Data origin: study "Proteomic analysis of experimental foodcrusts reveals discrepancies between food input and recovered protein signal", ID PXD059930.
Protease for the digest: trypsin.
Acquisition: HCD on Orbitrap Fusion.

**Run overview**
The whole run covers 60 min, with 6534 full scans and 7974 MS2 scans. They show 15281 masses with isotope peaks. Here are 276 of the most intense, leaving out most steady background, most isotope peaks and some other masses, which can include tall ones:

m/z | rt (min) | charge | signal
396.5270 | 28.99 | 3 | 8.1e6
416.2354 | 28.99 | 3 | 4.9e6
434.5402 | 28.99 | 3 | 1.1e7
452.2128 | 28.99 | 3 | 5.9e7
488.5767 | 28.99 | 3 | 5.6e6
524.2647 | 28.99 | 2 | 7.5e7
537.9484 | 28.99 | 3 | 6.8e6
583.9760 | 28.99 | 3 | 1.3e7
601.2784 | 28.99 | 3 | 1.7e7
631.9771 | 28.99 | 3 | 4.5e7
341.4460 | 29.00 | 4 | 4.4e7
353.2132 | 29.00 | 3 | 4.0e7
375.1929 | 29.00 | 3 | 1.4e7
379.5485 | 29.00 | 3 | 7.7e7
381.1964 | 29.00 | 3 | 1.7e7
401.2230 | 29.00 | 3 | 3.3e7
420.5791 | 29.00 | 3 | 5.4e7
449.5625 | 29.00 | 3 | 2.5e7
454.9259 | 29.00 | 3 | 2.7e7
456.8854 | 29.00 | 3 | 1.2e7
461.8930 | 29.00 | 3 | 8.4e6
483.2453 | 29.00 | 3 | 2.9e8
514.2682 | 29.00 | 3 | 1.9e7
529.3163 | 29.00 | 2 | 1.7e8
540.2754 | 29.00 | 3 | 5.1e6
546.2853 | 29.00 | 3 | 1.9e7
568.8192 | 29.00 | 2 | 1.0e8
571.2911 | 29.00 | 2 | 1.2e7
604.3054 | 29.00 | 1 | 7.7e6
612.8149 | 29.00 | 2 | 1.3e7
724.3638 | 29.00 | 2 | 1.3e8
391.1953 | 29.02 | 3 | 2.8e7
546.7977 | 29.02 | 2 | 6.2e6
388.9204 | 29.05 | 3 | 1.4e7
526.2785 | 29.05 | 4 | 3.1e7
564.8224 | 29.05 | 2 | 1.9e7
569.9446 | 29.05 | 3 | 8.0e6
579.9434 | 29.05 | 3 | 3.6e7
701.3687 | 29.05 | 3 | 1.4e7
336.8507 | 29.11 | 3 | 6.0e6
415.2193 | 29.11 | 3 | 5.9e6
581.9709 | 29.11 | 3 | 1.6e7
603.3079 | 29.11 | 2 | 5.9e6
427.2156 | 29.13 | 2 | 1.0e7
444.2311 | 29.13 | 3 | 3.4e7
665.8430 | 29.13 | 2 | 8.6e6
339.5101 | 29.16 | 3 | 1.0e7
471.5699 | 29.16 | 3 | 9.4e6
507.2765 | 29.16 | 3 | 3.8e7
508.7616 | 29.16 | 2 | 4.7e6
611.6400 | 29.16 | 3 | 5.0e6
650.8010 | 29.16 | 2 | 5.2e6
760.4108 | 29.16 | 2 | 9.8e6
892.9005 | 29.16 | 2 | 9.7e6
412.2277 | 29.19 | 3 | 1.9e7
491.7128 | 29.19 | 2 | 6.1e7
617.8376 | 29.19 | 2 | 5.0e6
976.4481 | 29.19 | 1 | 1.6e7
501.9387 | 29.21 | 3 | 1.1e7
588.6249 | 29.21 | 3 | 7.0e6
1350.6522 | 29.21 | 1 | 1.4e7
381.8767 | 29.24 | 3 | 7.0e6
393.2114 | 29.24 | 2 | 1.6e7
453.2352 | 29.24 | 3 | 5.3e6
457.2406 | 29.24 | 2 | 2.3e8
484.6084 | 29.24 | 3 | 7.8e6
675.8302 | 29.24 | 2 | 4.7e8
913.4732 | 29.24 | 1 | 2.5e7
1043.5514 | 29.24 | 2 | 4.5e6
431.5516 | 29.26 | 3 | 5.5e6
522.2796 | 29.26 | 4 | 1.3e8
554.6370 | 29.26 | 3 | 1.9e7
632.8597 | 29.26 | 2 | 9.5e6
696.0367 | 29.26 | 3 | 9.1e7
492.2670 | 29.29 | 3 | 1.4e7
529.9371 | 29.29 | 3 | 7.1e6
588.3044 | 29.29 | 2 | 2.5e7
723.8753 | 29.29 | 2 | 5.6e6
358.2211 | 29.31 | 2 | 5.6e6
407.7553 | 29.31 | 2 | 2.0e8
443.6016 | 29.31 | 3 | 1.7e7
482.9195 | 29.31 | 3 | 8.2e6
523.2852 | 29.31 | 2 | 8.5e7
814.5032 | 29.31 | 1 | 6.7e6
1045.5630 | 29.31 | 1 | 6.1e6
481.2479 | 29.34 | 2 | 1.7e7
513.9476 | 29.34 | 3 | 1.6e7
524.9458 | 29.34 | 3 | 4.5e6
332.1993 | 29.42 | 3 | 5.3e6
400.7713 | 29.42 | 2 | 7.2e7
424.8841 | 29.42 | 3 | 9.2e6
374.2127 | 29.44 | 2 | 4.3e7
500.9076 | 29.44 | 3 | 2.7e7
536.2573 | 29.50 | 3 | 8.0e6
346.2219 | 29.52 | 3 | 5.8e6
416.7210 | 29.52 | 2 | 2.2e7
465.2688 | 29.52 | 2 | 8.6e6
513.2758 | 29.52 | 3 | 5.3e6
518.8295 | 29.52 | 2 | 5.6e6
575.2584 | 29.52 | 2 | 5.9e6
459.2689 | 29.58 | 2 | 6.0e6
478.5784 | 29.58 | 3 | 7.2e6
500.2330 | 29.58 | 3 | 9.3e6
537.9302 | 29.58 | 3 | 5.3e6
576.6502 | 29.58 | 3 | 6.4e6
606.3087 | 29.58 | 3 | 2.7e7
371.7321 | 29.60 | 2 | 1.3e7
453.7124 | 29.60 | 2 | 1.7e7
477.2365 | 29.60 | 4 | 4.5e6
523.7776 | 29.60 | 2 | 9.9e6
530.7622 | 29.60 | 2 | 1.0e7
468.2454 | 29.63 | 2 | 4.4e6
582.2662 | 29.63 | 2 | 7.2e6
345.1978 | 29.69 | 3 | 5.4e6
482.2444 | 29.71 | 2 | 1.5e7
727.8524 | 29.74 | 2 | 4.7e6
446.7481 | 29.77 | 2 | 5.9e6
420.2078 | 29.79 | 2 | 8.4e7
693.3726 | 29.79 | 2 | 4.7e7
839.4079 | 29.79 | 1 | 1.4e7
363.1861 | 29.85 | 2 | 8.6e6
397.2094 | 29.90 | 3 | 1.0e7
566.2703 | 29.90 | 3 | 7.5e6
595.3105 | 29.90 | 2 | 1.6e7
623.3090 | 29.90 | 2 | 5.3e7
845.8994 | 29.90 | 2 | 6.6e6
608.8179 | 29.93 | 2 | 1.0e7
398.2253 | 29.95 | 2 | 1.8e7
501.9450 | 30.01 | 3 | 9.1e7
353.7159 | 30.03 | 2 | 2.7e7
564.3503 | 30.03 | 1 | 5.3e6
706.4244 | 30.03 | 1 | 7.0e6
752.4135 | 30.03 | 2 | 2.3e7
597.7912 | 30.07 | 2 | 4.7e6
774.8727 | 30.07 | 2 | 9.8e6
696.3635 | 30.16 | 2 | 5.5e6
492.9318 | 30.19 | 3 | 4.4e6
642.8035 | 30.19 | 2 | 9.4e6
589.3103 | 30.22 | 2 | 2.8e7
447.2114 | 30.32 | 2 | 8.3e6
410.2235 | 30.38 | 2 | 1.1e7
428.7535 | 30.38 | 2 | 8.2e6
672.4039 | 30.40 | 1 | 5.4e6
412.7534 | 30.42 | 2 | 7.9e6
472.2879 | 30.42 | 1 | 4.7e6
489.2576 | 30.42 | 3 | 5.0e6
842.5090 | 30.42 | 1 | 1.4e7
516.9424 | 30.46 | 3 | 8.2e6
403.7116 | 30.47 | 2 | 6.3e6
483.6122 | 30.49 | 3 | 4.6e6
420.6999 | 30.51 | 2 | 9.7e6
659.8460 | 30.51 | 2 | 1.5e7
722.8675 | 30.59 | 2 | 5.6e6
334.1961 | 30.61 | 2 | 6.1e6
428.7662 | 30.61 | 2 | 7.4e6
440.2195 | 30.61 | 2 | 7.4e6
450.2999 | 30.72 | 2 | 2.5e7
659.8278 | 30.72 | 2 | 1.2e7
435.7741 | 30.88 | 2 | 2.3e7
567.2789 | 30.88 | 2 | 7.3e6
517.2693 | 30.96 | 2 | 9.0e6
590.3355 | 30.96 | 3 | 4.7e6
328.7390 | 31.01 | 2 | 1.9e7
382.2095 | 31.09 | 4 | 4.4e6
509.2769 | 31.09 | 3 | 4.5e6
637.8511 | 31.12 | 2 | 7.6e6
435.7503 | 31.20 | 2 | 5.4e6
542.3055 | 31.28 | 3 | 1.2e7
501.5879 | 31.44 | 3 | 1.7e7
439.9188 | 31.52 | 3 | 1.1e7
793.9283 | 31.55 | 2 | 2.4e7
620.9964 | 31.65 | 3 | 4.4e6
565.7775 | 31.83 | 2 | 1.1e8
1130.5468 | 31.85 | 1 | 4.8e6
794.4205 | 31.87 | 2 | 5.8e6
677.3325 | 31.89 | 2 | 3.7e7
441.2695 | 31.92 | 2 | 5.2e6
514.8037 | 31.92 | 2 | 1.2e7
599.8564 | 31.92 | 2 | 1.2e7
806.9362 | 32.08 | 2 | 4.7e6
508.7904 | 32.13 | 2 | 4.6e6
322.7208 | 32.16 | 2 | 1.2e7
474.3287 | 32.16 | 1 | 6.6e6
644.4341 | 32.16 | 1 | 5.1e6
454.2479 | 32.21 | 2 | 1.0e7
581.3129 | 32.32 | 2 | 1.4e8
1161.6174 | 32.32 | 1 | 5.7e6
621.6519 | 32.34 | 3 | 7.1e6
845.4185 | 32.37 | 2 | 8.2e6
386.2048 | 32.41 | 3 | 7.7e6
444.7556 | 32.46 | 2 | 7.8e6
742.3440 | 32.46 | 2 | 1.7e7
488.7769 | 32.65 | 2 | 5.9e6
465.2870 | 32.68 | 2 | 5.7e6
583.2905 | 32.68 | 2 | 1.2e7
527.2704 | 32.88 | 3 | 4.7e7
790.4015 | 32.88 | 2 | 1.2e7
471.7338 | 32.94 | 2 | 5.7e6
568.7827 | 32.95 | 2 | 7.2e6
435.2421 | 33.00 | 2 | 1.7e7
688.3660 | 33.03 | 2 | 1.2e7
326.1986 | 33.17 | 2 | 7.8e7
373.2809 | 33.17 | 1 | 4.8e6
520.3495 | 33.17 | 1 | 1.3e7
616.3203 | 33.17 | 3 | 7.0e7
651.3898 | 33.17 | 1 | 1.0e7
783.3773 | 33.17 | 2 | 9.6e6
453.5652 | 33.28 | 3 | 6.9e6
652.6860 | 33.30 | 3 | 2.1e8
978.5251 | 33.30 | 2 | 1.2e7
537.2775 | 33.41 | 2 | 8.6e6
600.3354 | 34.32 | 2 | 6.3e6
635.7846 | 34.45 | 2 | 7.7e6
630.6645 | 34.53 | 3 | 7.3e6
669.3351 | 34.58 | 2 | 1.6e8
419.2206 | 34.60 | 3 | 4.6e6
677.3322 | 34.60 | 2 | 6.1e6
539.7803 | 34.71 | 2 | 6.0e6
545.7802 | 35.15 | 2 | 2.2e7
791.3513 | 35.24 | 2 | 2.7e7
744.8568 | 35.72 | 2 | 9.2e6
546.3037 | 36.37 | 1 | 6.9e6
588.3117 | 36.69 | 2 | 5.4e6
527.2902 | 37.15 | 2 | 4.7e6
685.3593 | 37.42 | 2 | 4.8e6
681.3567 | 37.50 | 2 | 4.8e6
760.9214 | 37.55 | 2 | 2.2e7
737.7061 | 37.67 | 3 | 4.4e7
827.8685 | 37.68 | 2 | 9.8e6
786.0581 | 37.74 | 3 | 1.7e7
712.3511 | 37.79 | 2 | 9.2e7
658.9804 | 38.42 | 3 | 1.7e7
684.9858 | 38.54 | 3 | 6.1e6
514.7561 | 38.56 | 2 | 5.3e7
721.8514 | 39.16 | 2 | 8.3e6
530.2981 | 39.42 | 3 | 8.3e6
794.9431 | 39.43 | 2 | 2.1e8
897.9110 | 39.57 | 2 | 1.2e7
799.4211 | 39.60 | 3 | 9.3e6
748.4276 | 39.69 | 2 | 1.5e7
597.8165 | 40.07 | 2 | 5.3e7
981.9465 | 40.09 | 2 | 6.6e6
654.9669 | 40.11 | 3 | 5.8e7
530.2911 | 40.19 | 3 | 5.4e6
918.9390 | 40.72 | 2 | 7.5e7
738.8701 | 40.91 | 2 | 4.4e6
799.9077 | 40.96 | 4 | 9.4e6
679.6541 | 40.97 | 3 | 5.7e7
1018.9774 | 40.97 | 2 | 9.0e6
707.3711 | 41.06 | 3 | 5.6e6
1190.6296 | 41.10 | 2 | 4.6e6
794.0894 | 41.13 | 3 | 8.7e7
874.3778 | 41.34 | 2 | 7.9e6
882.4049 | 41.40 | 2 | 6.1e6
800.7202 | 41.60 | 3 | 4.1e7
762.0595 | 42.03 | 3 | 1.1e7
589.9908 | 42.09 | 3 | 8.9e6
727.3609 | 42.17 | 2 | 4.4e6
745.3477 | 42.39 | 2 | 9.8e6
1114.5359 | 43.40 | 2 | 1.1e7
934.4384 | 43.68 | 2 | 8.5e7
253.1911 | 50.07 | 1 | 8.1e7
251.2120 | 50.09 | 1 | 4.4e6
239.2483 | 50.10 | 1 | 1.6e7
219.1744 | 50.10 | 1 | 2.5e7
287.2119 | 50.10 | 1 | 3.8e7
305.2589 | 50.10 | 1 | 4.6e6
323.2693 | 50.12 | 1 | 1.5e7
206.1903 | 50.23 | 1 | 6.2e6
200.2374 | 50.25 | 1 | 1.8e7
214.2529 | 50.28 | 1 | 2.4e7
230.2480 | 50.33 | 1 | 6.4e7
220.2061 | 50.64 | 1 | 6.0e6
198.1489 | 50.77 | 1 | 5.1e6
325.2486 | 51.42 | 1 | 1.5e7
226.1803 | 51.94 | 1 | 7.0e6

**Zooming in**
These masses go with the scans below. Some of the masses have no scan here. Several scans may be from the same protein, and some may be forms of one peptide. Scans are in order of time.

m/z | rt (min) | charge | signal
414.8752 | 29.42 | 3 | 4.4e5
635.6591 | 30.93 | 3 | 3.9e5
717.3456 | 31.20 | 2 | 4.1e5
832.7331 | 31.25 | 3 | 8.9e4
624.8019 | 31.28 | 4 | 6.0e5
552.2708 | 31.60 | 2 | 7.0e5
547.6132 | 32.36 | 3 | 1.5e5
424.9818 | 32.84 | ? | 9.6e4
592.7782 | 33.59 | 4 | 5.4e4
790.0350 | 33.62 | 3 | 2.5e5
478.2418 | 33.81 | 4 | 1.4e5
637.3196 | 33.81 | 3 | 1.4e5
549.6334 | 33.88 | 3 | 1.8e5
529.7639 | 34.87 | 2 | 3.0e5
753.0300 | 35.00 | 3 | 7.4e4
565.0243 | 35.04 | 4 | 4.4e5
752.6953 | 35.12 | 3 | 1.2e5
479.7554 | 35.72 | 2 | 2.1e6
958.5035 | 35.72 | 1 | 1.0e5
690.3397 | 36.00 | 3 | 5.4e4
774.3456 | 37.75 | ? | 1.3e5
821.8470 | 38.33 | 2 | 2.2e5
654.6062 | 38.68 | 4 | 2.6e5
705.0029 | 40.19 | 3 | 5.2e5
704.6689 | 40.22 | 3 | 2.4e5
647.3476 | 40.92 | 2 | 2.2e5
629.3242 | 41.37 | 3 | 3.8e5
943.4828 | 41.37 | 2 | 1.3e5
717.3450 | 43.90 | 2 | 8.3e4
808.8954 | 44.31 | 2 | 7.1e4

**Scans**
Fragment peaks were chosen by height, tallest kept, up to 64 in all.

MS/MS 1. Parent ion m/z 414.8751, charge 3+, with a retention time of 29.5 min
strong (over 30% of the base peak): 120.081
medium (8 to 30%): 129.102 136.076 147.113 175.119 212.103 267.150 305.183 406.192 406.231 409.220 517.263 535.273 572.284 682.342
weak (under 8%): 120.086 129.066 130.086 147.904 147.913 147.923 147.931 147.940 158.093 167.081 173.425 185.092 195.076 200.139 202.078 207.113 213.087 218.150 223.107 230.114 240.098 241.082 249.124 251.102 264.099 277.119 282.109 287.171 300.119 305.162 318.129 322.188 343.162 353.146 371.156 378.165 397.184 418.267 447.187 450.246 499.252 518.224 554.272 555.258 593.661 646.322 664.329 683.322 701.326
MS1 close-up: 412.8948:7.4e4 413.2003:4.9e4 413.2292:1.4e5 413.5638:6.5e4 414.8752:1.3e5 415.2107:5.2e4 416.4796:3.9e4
Annotation: no assignments
Candidate sequences: no confident match

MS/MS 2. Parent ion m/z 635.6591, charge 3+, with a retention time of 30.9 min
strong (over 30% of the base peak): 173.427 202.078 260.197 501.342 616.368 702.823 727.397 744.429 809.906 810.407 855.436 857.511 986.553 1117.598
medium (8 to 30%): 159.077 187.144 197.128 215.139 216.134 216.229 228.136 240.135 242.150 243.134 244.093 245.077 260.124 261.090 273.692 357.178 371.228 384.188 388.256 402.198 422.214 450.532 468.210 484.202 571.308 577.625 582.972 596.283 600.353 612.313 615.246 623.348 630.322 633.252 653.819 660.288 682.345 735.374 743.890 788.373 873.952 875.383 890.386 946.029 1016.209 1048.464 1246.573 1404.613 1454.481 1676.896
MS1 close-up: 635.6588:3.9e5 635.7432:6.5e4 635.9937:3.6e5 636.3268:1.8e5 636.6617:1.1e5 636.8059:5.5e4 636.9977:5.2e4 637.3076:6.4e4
Annotation: 260.197 y2 | 388.256 y3 | 501.342 y4 | 616.368 y5 | 744.429 y6 | 857.511 y7 | 986.553 y8 | 1117.598 y9 | 623.348 y10++ | 809.906 y13++ | 873.952 y14++ | 582.972 y14+++ | 159.077 b2 | 402.198 b4 | 660.288 b6 | 788.373 b7 | 1048.464 b9 | 702.823 b12++ | 371.228 y3-NH3 | 727.397 y6-NH3 | 384.188 b4-H2O | 215.139 EL-CO internal | 216.134 SK internal | 242.150 LQ internal | 243.134 EL internal | 244.093 QD internal | 245.077 DE internal | 261.090 ME internal | 357.178 LQD internal | 810.407 y13++ M+1
Candidate sequences: {"ASKDEEKMELQDIQLK": "high"}
Protein: Tropomyosin alpha-1 chain isoform X2 (TPM1, B5X4E8, Salmo salar)

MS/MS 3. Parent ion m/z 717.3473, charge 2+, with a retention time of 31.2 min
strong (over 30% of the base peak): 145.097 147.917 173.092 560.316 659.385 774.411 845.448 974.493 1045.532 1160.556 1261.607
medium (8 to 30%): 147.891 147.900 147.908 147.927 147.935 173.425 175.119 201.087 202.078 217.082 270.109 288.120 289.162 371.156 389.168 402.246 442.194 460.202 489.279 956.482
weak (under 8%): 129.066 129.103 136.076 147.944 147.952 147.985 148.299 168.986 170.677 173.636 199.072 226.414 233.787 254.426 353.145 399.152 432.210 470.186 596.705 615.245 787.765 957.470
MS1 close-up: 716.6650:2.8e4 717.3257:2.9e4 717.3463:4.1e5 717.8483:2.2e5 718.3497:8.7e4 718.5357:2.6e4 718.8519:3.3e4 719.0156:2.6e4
Annotation: 175.119 y1 | 289.162 y2 | 402.246 y3 | 489.279 y4 | 560.316 y5 | 659.385 y6 | 774.411 y7 | 845.448 y8 | 974.493 y9 | 1045.532 y10 | 1160.556 y11 | 1261.607 y12 | 173.092 b2 | 389.168 b4 | 460.202 b5 | 956.482 y9-H2O | 957.470 y9-NH3 | 371.156 b4-H2O | 442.194 b5-H2O | 145.097 a2 | 432.210 a5 | 199.072 TD-H2O internal | 201.087 AE internal | 217.082 TD internal | 270.109 ATD-H2O internal | 288.120 ATD internal
Candidate sequences: {"TATDAEADVASLNR": "high"}
Protein: Tropomyosin alpha-1 chain isoform X2 (TPM1, B5X4E8, Salmo salar)

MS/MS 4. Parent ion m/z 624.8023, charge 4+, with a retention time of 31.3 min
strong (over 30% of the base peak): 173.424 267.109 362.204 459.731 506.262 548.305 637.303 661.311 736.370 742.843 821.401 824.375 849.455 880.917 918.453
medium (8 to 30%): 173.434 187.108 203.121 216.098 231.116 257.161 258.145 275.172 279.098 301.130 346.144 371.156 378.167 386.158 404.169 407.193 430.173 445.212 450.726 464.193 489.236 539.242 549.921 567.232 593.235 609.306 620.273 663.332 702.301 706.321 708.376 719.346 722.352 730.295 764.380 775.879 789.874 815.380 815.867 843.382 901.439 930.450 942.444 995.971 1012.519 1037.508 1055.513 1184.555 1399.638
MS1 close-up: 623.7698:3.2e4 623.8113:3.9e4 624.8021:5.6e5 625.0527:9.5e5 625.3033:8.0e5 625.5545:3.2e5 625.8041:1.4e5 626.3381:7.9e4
Annotation: 275.172 y2 | 362.204 y3 | 548.305 y5 | 663.332 y6 | 764.380 y7 | 821.401 y8 | 918.453 y9 | 459.731 y9++ | 1055.513 y10 | 1184.555 y11 | 661.311 y12++ | 742.843 y13++ | 824.375 y14++ | 549.921 y14+++ | 880.917 y15++ | 930.450 y16++ | 995.971 y17++ | 407.193 b3 | 506.262 b4 | 637.303 b5 | 736.370 b6 | 849.455 b7 | 1012.519 b8 | 789.874 b12++ | 257.161 y2-H2O | 258.145 y2-NH3 | 450.726 y9-H2O++ | 1037.508 y10-H2O | 815.867 y14-NH3++ | 489.236 b4-NH3 | 620.273 b5-NH3 | 719.346 b6-NH3 | 609.306 a5 | 708.376 a6 | 187.108 SV internal | 203.121 VM-CO internal | 216.098 SQ internal | 231.116 VM internal | 267.109 HE internal | 279.098 YD internal | 301.130 YH internal | 346.144 DVM internal | 371.156 PGTD internal | 378.167 YDV internal | 386.158 HEH-H2O internal | 404.169 HEH internal | 430.173 YHE internal | 445.212 DVMV internal | 464.193 YYH internal | 567.232 YHEH internal | 593.235 YYHE internal
Candidate sequences: {"KYDVMVLYYHEHPGTDSVSQK": "high"}
Protein: Calsequestrin (LOC106600326, A0A1S3R5J0, Salmo salar)

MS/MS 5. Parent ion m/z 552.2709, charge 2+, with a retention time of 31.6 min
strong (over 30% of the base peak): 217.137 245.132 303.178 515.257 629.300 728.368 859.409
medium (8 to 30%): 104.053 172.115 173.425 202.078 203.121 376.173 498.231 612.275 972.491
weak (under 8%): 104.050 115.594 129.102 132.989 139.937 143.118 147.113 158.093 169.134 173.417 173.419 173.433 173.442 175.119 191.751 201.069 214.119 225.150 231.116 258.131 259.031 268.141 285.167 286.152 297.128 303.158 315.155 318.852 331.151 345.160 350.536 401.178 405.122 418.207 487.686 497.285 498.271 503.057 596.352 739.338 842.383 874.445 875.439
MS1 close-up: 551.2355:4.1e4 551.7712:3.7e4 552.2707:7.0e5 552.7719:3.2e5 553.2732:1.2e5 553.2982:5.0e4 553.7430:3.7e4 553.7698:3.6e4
Annotation: 175.119 y1 | 303.178 y2 | 418.207 y3 | 515.257 y4 | 258.131 y4++ | 629.300 y5 | 315.155 y5++ | 728.368 y6 | 859.409 y7 | 972.491 y8 | 245.132 b2 | 376.173 b3 | 158.093 y1-NH3 | 285.167 y2-H2O | 286.152 y2-NH3 | 401.178 y3-NH3 | 498.231 y4-NH3 | 612.275 y5-NH3 | 842.383 y7-NH3 | 217.137 a2 | 203.121 MV-CO internal | 214.119 VN internal | 231.116 MV internal | 345.160 MVN internal | 104.053 imm. M
Candidate sequences: {"MLMVNPDQR": "high"}
Protein: phosphorylase kinase (LOC106581056, A0A1S3NSQ1, Salmo salar)

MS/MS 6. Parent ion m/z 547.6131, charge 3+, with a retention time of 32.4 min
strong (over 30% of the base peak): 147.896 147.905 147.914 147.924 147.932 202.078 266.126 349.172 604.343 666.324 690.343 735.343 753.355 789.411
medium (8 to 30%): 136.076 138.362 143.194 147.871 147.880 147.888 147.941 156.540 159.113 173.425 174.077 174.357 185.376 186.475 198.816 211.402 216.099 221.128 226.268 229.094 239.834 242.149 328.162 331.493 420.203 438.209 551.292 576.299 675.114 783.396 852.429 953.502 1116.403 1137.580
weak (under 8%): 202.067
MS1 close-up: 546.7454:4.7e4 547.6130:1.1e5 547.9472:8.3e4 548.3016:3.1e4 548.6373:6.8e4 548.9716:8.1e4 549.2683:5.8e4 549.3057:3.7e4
Annotation: 349.172 y3 | 576.299 y5 | 690.343 y6 | 789.411 y7 | 266.126 b2 | 438.209 b4 | 551.292 b5 | 666.324 b6 | 753.355 b7 | 852.429 b8 | 420.203 b4-H2O | 735.343 b7-H2O | 328.162 VNN internal
Candidate sequences: {"HQATLDSVVNNLSDK": "high"}
Protein: Receptor expression-enhancing protein (LOC106575427, A0A1S3MW38, Salmo salar)

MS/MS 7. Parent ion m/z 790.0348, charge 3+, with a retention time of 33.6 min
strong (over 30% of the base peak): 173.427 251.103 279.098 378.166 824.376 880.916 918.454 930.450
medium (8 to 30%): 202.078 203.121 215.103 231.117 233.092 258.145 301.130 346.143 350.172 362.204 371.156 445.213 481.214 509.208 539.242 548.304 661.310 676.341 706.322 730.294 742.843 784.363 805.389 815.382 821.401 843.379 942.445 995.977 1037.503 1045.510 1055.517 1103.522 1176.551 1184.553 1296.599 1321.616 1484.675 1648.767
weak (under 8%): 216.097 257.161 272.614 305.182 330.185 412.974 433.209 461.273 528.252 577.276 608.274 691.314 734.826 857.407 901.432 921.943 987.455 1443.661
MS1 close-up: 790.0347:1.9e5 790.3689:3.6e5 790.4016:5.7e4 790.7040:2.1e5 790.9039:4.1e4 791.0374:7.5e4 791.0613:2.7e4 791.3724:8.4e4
Compared with scan 4, the neutral mass is about 128.10 Da lighter. The peaks in common include that scan's y9, y10, y12++, y13++, y14++, y15++, y16++ and y17++. Moved by the same mass: that scan's b3 to 279.098 (b2 here), b4 to 378.166 (b3 here), b5 to 509.208 (b4 here), b6 to 608.274 (b5 here).
Annotation: 362.204 y3 | 461.273 y4 | 548.304 y5 | 821.401 y8 | 918.454 y9 | 1055.517 y10 | 1321.616 y12 | 661.310 y12++ | 1484.675 y13 | 742.843 y13++ | 824.376 y14++ | 880.916 y15++ | 930.450 y16++ | 995.977 y17++ | 1045.510 y18++ | 279.098 b2 | 378.166 b3 | 509.208 b4 | 608.274 b5 | 1184.553 b9 | 257.161 y2-H2O | 258.145 y2-NH3 | 901.432 y9-NH3 | 1037.503 y10-H2O | 921.943 y16-NH3++ | 987.455 y17-NH3++ | 251.103 a2 | 350.172 a3 | 481.214 a4 | 784.363 precursor-NH3+++ | 203.121 VM-CO internal | 215.103 DV internal | 216.097 SQ internal | 231.117 VM internal | 301.130 YH internal | 330.185 VMV internal | 346.143 DVM internal | 371.156 PGTD internal | 445.213 DVMV internal | 577.276 LYYH internal
Candidate sequences: {"YDVMVLYYHEHPGTDSVSQK": "high"}
Protein: Calsequestrin (LOC106600326, A0A1S3R5J0, Salmo salar)

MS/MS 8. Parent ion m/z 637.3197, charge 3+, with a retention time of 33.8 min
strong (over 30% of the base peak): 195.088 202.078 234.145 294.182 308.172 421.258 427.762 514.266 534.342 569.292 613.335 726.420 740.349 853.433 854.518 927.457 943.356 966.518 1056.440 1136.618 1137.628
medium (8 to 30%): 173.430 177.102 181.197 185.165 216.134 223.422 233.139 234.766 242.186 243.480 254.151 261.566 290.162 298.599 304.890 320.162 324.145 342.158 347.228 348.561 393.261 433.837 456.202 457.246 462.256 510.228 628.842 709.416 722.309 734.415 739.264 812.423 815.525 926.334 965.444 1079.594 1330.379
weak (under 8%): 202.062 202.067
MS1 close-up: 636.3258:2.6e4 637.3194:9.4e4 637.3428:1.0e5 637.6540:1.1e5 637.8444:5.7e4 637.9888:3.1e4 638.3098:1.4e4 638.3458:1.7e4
Annotation: 294.182 y2 | 457.246 y3 | 514.266 y4 | 613.335 y5 | 726.420 y6 | 854.518 y7 | 427.762 y7++ | 853.433 y14++ | 569.292 y14+++ | 342.158 b3 | 456.202 b4 | 943.356 b8 | 1056.440 b9 | 324.145 b3-H2O | 926.334 b8-NH3 | 177.102 a2 | 320.162 VGY internal
Candidate sequences: {"GFHNNEEDIKLVGYFK": "high"}
Protein: Calsequestrin (LOC106600326, A0A1S3R5J0, Salmo salar)

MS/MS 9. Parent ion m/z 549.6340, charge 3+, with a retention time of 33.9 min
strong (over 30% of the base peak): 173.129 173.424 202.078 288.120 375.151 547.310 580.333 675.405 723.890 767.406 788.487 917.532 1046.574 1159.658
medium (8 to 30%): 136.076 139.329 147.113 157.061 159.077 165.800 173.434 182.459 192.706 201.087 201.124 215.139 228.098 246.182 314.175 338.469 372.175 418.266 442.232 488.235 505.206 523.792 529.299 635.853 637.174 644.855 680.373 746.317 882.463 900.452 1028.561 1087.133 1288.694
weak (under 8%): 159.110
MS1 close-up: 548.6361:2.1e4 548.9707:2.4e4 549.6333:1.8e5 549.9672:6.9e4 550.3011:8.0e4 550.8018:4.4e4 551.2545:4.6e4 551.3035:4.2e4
Annotation: 147.113 y1 | 246.182 y2 | 418.266 y4 | 547.310 y5 | 675.405 y6 | 788.487 y7 | 917.532 y8 | 1046.574 y9 | 523.792 y9++ | 1159.658 y10 | 580.333 y10++ | 1288.694 y11 | 644.855 y11++ | 680.373 y12++ | 723.890 y13++ | 767.406 y14++ | 201.124 b2 | 488.235 b5 | 529.299 y5-H2O | 1028.561 y9-H2O | 635.853 y11-H2O++ | 173.129 a2 | 159.077 SA internal | 201.087 AE internal | 288.120 SAE internal | 372.175 EIE internal | 375.151 SSAE internal
Candidate sequences: {"ISSAEIEEIKEATVK": "high"}
Protein: phosphorylase kinase (LOC106581056, A0A1S3NSQ1, Salmo salar)

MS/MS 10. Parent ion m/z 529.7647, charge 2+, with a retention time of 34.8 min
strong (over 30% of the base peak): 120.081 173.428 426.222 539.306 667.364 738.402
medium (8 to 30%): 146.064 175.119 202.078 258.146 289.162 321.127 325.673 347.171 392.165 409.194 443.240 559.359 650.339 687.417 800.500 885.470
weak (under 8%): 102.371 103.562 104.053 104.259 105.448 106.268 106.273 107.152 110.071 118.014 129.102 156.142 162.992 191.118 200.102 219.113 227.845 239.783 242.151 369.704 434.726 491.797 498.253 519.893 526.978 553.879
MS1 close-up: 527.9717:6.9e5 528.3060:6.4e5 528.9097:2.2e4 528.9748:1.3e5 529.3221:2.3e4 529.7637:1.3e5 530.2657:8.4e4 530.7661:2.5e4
Annotation: 175.119 y1 | 289.162 y2 | 426.222 y3 | 539.306 y4 | 667.364 y5 | 738.402 y6 | 369.704 y6++ | 885.470 y7 | 443.240 y7++ | 321.127 b2 | 392.165 b3 | 409.194 y3-NH3 | 650.339 y5-NH3 | 325.673 y5-NH3++ | 434.726 y7-NH3++ | 146.064 a1 | 191.118 FA-CO internal | 200.102 AQ internal | 219.113 FA internal | 242.151 QL internal | 347.171 FAQ internal | 104.053 imm. M | 110.071 imm. H | 120.081 imm. F
Candidate sequences: {"(ac)-MFAQLHNR": "high"}
Protein: Receptor expression-enhancing protein (LOC106575427, A0A1S3MW38, Salmo salar)

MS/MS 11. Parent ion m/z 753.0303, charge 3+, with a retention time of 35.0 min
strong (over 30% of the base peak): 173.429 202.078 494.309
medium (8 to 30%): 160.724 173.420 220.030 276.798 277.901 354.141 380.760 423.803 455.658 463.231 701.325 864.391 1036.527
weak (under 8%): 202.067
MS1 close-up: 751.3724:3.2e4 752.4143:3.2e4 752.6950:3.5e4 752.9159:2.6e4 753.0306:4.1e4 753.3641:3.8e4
Annotation: 494.309 y4 | 1036.527 y8 | 354.141 b3 | 701.325 b6 | 864.391 b7
Candidate sequences: {"SEHYLAYVDAAEEFHPHIK selected as M+1": "fairly high"}
Protein: Calsequestrin (LOC106600326, A0A1S3R5J0, Salmo salar)

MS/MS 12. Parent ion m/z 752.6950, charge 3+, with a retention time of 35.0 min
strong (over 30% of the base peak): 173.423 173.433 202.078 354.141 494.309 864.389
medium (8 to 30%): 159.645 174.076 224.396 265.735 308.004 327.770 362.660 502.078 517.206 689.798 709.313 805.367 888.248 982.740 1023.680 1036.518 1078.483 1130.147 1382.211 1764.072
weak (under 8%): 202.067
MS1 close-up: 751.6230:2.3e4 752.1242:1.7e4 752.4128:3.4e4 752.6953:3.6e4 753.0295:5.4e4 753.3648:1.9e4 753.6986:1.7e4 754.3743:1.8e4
Annotation: 494.309 y4 | 1036.518 y8 | 354.141 b3 | 517.206 b4 | 864.389 b7 | 1078.483 b9
Candidate sequences: {"SEHYLAYVDAAEEFHPHIK": "fairly high"}
Protein: Calsequestrin (LOC106600326, A0A1S3R5J0, Salmo salar)

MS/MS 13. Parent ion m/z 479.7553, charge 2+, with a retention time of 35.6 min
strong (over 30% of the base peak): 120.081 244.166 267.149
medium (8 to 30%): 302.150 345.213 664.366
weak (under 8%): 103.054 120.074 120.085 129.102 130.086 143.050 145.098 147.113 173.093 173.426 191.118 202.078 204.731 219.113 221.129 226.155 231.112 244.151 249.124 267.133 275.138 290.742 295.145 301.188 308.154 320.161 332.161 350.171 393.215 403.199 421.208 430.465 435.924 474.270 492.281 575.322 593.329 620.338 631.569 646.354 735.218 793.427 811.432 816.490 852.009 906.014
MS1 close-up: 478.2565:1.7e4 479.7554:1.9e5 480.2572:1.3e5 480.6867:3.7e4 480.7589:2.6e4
Annotation: 147.113 y1 | 244.166 y2 | 345.213 y3 | 492.281 y4 | 593.329 y5 | 664.366 y6 | 811.432 y7 | 295.145 b2 | 129.102 y1-H2O | 130.086 y1-NH3 | 226.155 y2-H2O | 474.270 y4-H2O | 575.322 y5-H2O | 646.354 y6-H2O | 793.427 y7-H2O | 267.149 a2 | 145.098 AT-CO internal | 173.093 AT internal | 191.118 FA-CO internal | 219.113 FA internal | 221.129 TF-CO internal | 231.112 TF-H2O internal | 249.124 TF internal | 302.150 FAT-H2O internal | 320.161 FAT internal | 332.161 TFT-H2O internal | 350.171 TFT internal | 421.208 ATFT internal | 120.081 imm. F
Candidate sequences: {"FFATFTPK": "high"}
Protein: Calsequestrin (LOC106600326, A0A1S3R5J0, Salmo salar)

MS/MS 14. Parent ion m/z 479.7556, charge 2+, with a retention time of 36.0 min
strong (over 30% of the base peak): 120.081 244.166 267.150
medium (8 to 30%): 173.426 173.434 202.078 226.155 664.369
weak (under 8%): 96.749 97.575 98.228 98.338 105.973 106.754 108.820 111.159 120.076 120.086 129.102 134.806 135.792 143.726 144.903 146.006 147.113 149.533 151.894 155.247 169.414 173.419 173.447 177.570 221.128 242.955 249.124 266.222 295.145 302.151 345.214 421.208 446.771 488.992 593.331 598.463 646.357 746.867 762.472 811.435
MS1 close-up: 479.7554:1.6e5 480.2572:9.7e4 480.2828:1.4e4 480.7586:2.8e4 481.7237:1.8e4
The same precursor as scan 13 and at about the same time. Shared peaks include that scan's b2, y1, y2, y3, y5, y6 and y7.
Annotation: 147.113 y1 | 244.166 y2 | 345.214 y3 | 593.331 y5 | 664.369 y6 | 811.435 y7 | 295.145 b2 | 129.102 y1-H2O | 226.155 y2-H2O | 646.357 y6-H2O | 267.150 a2 | 221.128 TF-CO internal | 249.124 TF internal | 421.208 ATFT internal | 120.081 imm. F
Candidate sequences: {"FFATFTPK": "high"}
Protein: Calsequestrin (LOC106600326, A0A1S3R5J0, Salmo salar)

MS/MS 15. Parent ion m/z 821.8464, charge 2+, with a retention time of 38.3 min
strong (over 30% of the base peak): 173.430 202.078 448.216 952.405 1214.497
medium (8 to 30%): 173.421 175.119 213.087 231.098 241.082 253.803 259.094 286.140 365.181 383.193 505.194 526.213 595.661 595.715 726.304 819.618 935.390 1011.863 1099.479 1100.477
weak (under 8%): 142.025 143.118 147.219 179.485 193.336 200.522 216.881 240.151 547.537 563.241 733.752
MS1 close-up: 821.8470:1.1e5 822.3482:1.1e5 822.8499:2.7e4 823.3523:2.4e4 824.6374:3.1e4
Annotation: 175.119 y1 | 448.216 y4 | 563.241 y5 | 726.304 y6 | 952.405 y8 | 1099.479 y9 | 1214.497 y10 | 259.094 b2 | 935.390 y8-NH3 | 241.082 b2-H2O | 526.213 b5-H2O | 231.098 a2 | 286.140 GLD internal | 505.194 PEYD internal | 1100.477 y9 M+1
Candidate sequences: {"EEGLDFPEYDGTDR": "high"}
Protein: Calsequestrin (LOC106600326, A0A1S3R5J0, Salmo salar)

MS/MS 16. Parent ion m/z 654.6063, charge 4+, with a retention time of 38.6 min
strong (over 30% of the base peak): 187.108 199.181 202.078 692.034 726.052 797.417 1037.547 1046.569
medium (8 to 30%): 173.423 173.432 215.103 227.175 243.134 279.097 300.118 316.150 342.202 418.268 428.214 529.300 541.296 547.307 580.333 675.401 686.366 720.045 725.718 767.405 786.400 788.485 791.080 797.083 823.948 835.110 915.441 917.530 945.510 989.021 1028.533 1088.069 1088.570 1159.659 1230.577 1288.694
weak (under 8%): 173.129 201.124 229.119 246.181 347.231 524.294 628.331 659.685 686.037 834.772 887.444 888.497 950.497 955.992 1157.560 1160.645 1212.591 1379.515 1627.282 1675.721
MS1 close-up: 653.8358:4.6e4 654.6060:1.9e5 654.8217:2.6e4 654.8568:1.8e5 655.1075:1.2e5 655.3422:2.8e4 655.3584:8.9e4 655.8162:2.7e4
Against scan 9, this peptide measures about 968.52 Da heavier. The peaks in common include scan 9's y6, y7, y8, y9, y10, y10++, y11 and y14++.
Annotation: 246.181 y2 | 347.231 y3 | 418.268 y4 | 547.307 y5 | 675.401 y6 | 788.485 y7 | 917.530 y8 | 1046.569 y9 | 1159.659 y10 | 580.333 y10++ | 1288.694 y11 | 767.405 y14++ | 823.948 y15++ | 945.510 y17++ | 989.021 y18++ | 659.685 y18+++ | 1037.547 y19++ | 692.034 y19+++ | 1088.069 y20++ | 725.718 y20+++ | 797.083 y22+++ | 834.772 y23+++ | 227.175 b2 | 342.202 b3 | 201.124 y4-NH3++ | 529.300 y5-H2O | 1028.533 y19-H2O++ | 199.181 a2 | 187.108 DV-CO internal | 215.103 DV internal | 229.119 ID internal | 243.134 EI internal | 300.118 PSD internal | 316.150 DVT internal | 428.214 PSDK internal | 541.296 PSDKI internal | 628.331 PSDKIS internal | 726.052 y20+++ M+1 | 835.110 y23+++ M+1
Candidate sequences: {"IIDVTPSDKISSAEIEEIKEATVK": "high"}
Protein: phosphorylase kinase (LOC106581056, A0A1S3NSQ1, Salmo salar)

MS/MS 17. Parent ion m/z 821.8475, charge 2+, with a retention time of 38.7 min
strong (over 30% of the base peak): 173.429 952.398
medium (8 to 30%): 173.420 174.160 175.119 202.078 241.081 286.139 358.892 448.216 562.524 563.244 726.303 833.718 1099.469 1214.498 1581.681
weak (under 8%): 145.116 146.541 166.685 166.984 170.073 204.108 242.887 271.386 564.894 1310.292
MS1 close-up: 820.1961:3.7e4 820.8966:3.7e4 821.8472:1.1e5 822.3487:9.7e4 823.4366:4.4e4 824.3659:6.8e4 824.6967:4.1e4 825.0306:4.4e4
The same precursor as scan 15 and at about the same time. The peaks in common include scan 15's y1, y4, y5, y6, y8, y9 and y10.
Annotation: 175.119 y1 | 448.216 y4 | 563.244 y5 | 726.303 y6 | 952.398 y8 | 1099.469 y9 | 1214.498 y10 | 241.081 b2-H2O | 286.139 GLD internal
Candidate sequences: {"EEGLDFPEYDGTDR": "high"}
Protein: Calsequestrin (LOC106600326, A0A1S3R5J0, Salmo salar)

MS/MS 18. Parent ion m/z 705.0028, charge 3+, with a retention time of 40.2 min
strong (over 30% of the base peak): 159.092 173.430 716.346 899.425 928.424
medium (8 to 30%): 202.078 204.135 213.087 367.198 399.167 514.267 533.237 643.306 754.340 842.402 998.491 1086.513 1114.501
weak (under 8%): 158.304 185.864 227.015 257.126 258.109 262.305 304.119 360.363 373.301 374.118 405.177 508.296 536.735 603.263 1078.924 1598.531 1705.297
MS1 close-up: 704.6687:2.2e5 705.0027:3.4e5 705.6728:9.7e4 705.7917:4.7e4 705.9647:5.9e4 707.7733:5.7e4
Annotation: 204.135 y2 | 367.198 y3 | 514.267 y4 | 643.306 y5 | 842.402 y7 | 899.425 y8 | 998.491 y9 | 603.263 b5 | 716.346 b6 | 928.424 b8 | 1114.501 b9 | 754.340 y6-NH3 | 1086.513 a9 | 213.087 PD internal | 257.126 GAQ internal | 258.109 QE internal | 374.118 EDE internal | 399.167 PDW internal | 405.177 QEF internal | 159.092 imm. W
Candidate sequences: {"TKEDEIPDWVGAQEFYGK selected as M+1": "high"}
Protein: phosphorylase kinase (LOC106581056, A0A1S3NSQ1, Salmo salar)

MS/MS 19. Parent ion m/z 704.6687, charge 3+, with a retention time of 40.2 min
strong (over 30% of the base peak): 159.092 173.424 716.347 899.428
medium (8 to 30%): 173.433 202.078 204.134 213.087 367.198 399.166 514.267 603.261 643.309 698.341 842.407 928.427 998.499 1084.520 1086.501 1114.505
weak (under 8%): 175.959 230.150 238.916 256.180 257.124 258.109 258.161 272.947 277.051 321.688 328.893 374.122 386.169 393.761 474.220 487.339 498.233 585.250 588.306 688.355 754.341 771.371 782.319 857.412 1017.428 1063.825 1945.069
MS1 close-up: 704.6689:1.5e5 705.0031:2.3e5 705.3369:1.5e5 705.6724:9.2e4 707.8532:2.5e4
Annotation: 204.134 y2 | 367.198 y3 | 514.267 y4 | 643.309 y5 | 771.371 y6 | 842.407 y7 | 899.428 y8 | 998.499 y9 | 230.150 b2 | 474.220 b4 | 603.261 b5 | 716.347 b6 | 928.427 b8 | 1114.505 b9 | 754.341 y6-NH3 | 585.250 b5-H2O | 698.341 b6-H2O | 688.355 a6 | 213.087 PD internal | 257.124 GAQ internal | 258.109 QE internal | 374.122 EDE internal | 386.169 GAQE internal | 399.166 PDW internal | 498.233 PDWV internal | 159.092 imm. W
Candidate sequences: {"TKEDEIPDWVGAQEFYGK": "high"}
Protein: phosphorylase kinase (LOC106581056, A0A1S3NSQ1, Salmo salar)

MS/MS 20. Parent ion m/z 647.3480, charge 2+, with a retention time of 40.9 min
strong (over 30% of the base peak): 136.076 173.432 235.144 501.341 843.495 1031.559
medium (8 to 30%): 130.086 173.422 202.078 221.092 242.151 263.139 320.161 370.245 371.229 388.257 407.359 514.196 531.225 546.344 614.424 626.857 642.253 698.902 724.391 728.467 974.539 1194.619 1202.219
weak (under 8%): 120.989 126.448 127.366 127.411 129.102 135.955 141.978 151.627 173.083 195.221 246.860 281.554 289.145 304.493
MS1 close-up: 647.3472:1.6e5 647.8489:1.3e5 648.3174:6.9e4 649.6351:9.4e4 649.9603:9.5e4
Annotation: 388.257 y3 | 501.341 y4 | 614.424 y5 | 728.467 y6 | 843.495 y7 | 974.539 y8 | 1031.559 y9 | 1194.619 y10 | 263.139 b2 | 320.161 b3 | 129.102 y1-H2O | 130.086 y1-NH3 | 370.245 y3-H2O | 371.229 y3-NH3 | 235.144 a2 | 221.092 YG internal | 242.151 IQ internal | 136.076 imm. Y
Candidate sequences: {"VYGMDNIIQLK": "high"}
Protein: phosphorylase kinase (LOC106581056, A0A1S3NSQ1, Salmo salar)

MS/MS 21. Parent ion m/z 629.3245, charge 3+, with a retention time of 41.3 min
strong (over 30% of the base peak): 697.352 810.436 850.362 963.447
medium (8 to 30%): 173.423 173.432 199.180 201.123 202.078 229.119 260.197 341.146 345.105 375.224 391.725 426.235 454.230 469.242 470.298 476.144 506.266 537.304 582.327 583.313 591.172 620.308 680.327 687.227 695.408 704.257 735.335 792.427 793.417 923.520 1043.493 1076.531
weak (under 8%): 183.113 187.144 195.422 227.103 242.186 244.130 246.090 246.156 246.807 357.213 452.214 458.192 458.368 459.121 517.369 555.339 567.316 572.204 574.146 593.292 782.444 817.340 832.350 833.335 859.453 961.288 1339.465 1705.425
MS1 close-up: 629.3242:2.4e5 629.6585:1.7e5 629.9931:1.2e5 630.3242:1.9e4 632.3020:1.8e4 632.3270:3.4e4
Annotation: 260.197 y2 | 375.224 y3 | 506.266 y4 | 620.308 y5 | 735.335 y6 | 850.362 y7 | 963.447 y8 | 1076.531 y9 | 229.119 b2 | 357.213 b3 | 583.313 b5 | 697.352 b6 | 810.436 b7 | 923.520 b8 | 242.186 y2-H2O | 832.350 y7-H2O | 833.335 y7-NH3 | 680.327 b6-NH3 | 792.427 b7-H2O | 793.417 b7-NH3 | 567.316 b10-H2O++ | 201.123 a2 | 782.444 a7 | 227.103 PE internal | 246.090 NM internal | 341.146 PEN internal | 345.105 DDN internal | 454.230 PENI internal | 458.192 LDDN internal | 469.242 KPEN internal | 476.144 DDNM internal
Candidate sequences: {"DLKPENILLDDNMDIK": "high"}
Protein: phosphorylase kinase (LOC106581056, A0A1S3NSQ1, Salmo salar)

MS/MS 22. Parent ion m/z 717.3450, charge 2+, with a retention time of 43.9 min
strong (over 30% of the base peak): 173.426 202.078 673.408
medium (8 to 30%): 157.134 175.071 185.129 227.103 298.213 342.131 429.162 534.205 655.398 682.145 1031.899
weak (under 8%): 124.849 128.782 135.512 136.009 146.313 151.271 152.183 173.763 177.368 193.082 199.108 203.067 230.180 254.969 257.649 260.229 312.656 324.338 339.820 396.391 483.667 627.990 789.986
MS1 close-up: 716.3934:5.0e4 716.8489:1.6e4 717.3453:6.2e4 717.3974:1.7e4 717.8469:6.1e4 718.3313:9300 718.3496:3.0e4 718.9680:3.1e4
Annotation: 193.082 y2 | 534.205 y5 | 185.129 b2 | 298.213 b3 | 175.071 y2-H2O | 157.134 a2
Candidate sequences: {"AILLSMAAEPEDSS": "medium"}
Protein: phosphorylase kinase (LOC106581056, A0A1S3NSQ1, Salmo salar), if the peptide is right

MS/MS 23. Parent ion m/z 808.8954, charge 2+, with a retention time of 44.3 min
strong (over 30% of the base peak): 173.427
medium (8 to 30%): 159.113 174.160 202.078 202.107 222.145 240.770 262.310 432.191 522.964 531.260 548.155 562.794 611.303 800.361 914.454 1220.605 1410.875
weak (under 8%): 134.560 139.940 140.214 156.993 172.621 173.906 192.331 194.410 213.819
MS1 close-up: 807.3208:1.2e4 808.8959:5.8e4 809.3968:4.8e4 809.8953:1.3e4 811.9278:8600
Annotation: 914.454 y8 | 432.191 b5
Candidate sequences: {"M(ox)AAAAATVSSLYSTEK": "low"}
Protein: PG-M (LOC106585763, A0A1S3PJI7, Salmo salar), if the peptide is right

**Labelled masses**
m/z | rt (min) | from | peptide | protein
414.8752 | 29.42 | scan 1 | not assigned | -
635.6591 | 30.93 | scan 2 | ASKDEEKMELQDIQLK | TPM1
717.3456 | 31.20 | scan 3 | TATDAEADVASLNR | TPM1
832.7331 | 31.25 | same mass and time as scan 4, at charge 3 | KYDVMVLYYHEHPGTDSVSQK | Calsequestrin (A0A1S3R5J0)
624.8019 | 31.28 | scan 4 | KYDVMVLYYHEHPGTDSVSQK | Calsequestrin (A0A1S3R5J0)
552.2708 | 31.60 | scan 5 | MLMVNPDQR | phosphorylase kinase (A0A1S3NSQ1)
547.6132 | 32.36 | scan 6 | HQATLDSVVNNLSDK | Receptor expression-enhancing protein (A0A1S3MW38)
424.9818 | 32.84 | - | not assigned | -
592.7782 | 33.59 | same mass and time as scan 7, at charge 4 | YDVMVLYYHEHPGTDSVSQK | Calsequestrin (A0A1S3R5J0)
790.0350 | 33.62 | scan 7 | YDVMVLYYHEHPGTDSVSQK | Calsequestrin (A0A1S3R5J0)
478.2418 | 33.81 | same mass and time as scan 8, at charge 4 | GFHNNEEDIKLVGYFK | Calsequestrin (A0A1S3R5J0)
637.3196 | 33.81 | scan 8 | GFHNNEEDIKLVGYFK | Calsequestrin (A0A1S3R5J0)
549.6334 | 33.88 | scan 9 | ISSAEIEEIKEATVK | phosphorylase kinase (A0A1S3NSQ1)
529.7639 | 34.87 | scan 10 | (ac)-MFAQLHNR | Receptor expression-enhancing protein (A0A1S3MW38)
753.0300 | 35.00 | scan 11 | SEHYLAYVDAAEEFHPHIK selected as M+1 | Calsequestrin (A0A1S3R5J0)
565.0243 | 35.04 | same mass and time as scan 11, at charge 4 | SEHYLAYVDAAEEFHPHIK selected as M+1 | Calsequestrin (A0A1S3R5J0)
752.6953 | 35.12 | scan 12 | SEHYLAYVDAAEEFHPHIK | Calsequestrin (A0A1S3R5J0)
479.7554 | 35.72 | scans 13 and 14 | FFATFTPK | Calsequestrin (A0A1S3R5J0)
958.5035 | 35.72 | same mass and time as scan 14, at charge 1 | FFATFTPK | Calsequestrin (A0A1S3R5J0)
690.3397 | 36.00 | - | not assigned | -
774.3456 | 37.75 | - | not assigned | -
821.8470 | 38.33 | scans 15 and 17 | EEGLDFPEYDGTDR | Calsequestrin (A0A1S3R5J0)
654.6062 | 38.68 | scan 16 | IIDVTPSDKISSAEIEEIKEATVK | phosphorylase kinase (A0A1S3NSQ1)
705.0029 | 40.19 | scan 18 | TKEDEIPDWVGAQEFYGK selected as M+1 | phosphorylase kinase (A0A1S3NSQ1)
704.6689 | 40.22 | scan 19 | TKEDEIPDWVGAQEFYGK | phosphorylase kinase (A0A1S3NSQ1)
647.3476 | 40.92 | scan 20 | VYGMDNIIQLK | phosphorylase kinase (A0A1S3NSQ1)
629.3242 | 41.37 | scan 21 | DLKPENILLDDNMDIK | phosphorylase kinase (A0A1S3NSQ1)
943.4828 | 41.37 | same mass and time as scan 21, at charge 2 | DLKPENILLDDNMDIK | phosphorylase kinase (A0A1S3NSQ1)
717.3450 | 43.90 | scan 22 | AILLSMAAEPEDSS (uncertain) | phosphorylase kinase (A0A1S3NSQ1), if the peptide is right
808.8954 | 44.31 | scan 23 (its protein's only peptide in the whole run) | M(ox)AAAAATVSSLYSTEK (uncertain) | PG-M (A0A1S3PJI7), if the peptide is right (rests on one peptide)

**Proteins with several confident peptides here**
- Scans 2 and 3: 2 peptides of Tropomyosin alpha-1 chain isoform X2 (TPM1, B5X4E8, Salmo salar). These scans cover residues 77-90 and 134-149 of its 284 residues.
- Scans 4, 7, 8, 11, 12, 13, 14, 15 and 17: 6 peptides of Calsequestrin (LOC106600326, A0A1S3R5J0, Salmo salar). These scans cover residues 21-34, 49-69, 161-176 and 180-206 of its 434 residues.
- Scans 5, 9, 16, 18, 19, 20 and 21: 6 peptides of phosphorylase kinase (LOC106581056, A0A1S3NSQ1, Salmo salar). These scans cover residues 2-19, 50-73, 81-91, 150-165 and 268-276 of its 394 residues. Scan 22 may belong here too.
- Scans 6 and 10: 2 peptides of Receptor expression-enhancing protein (LOC106575427, A0A1S3MW38, Salmo salar). These scans cover residues 1-8 and 148-162 of its 185 residues.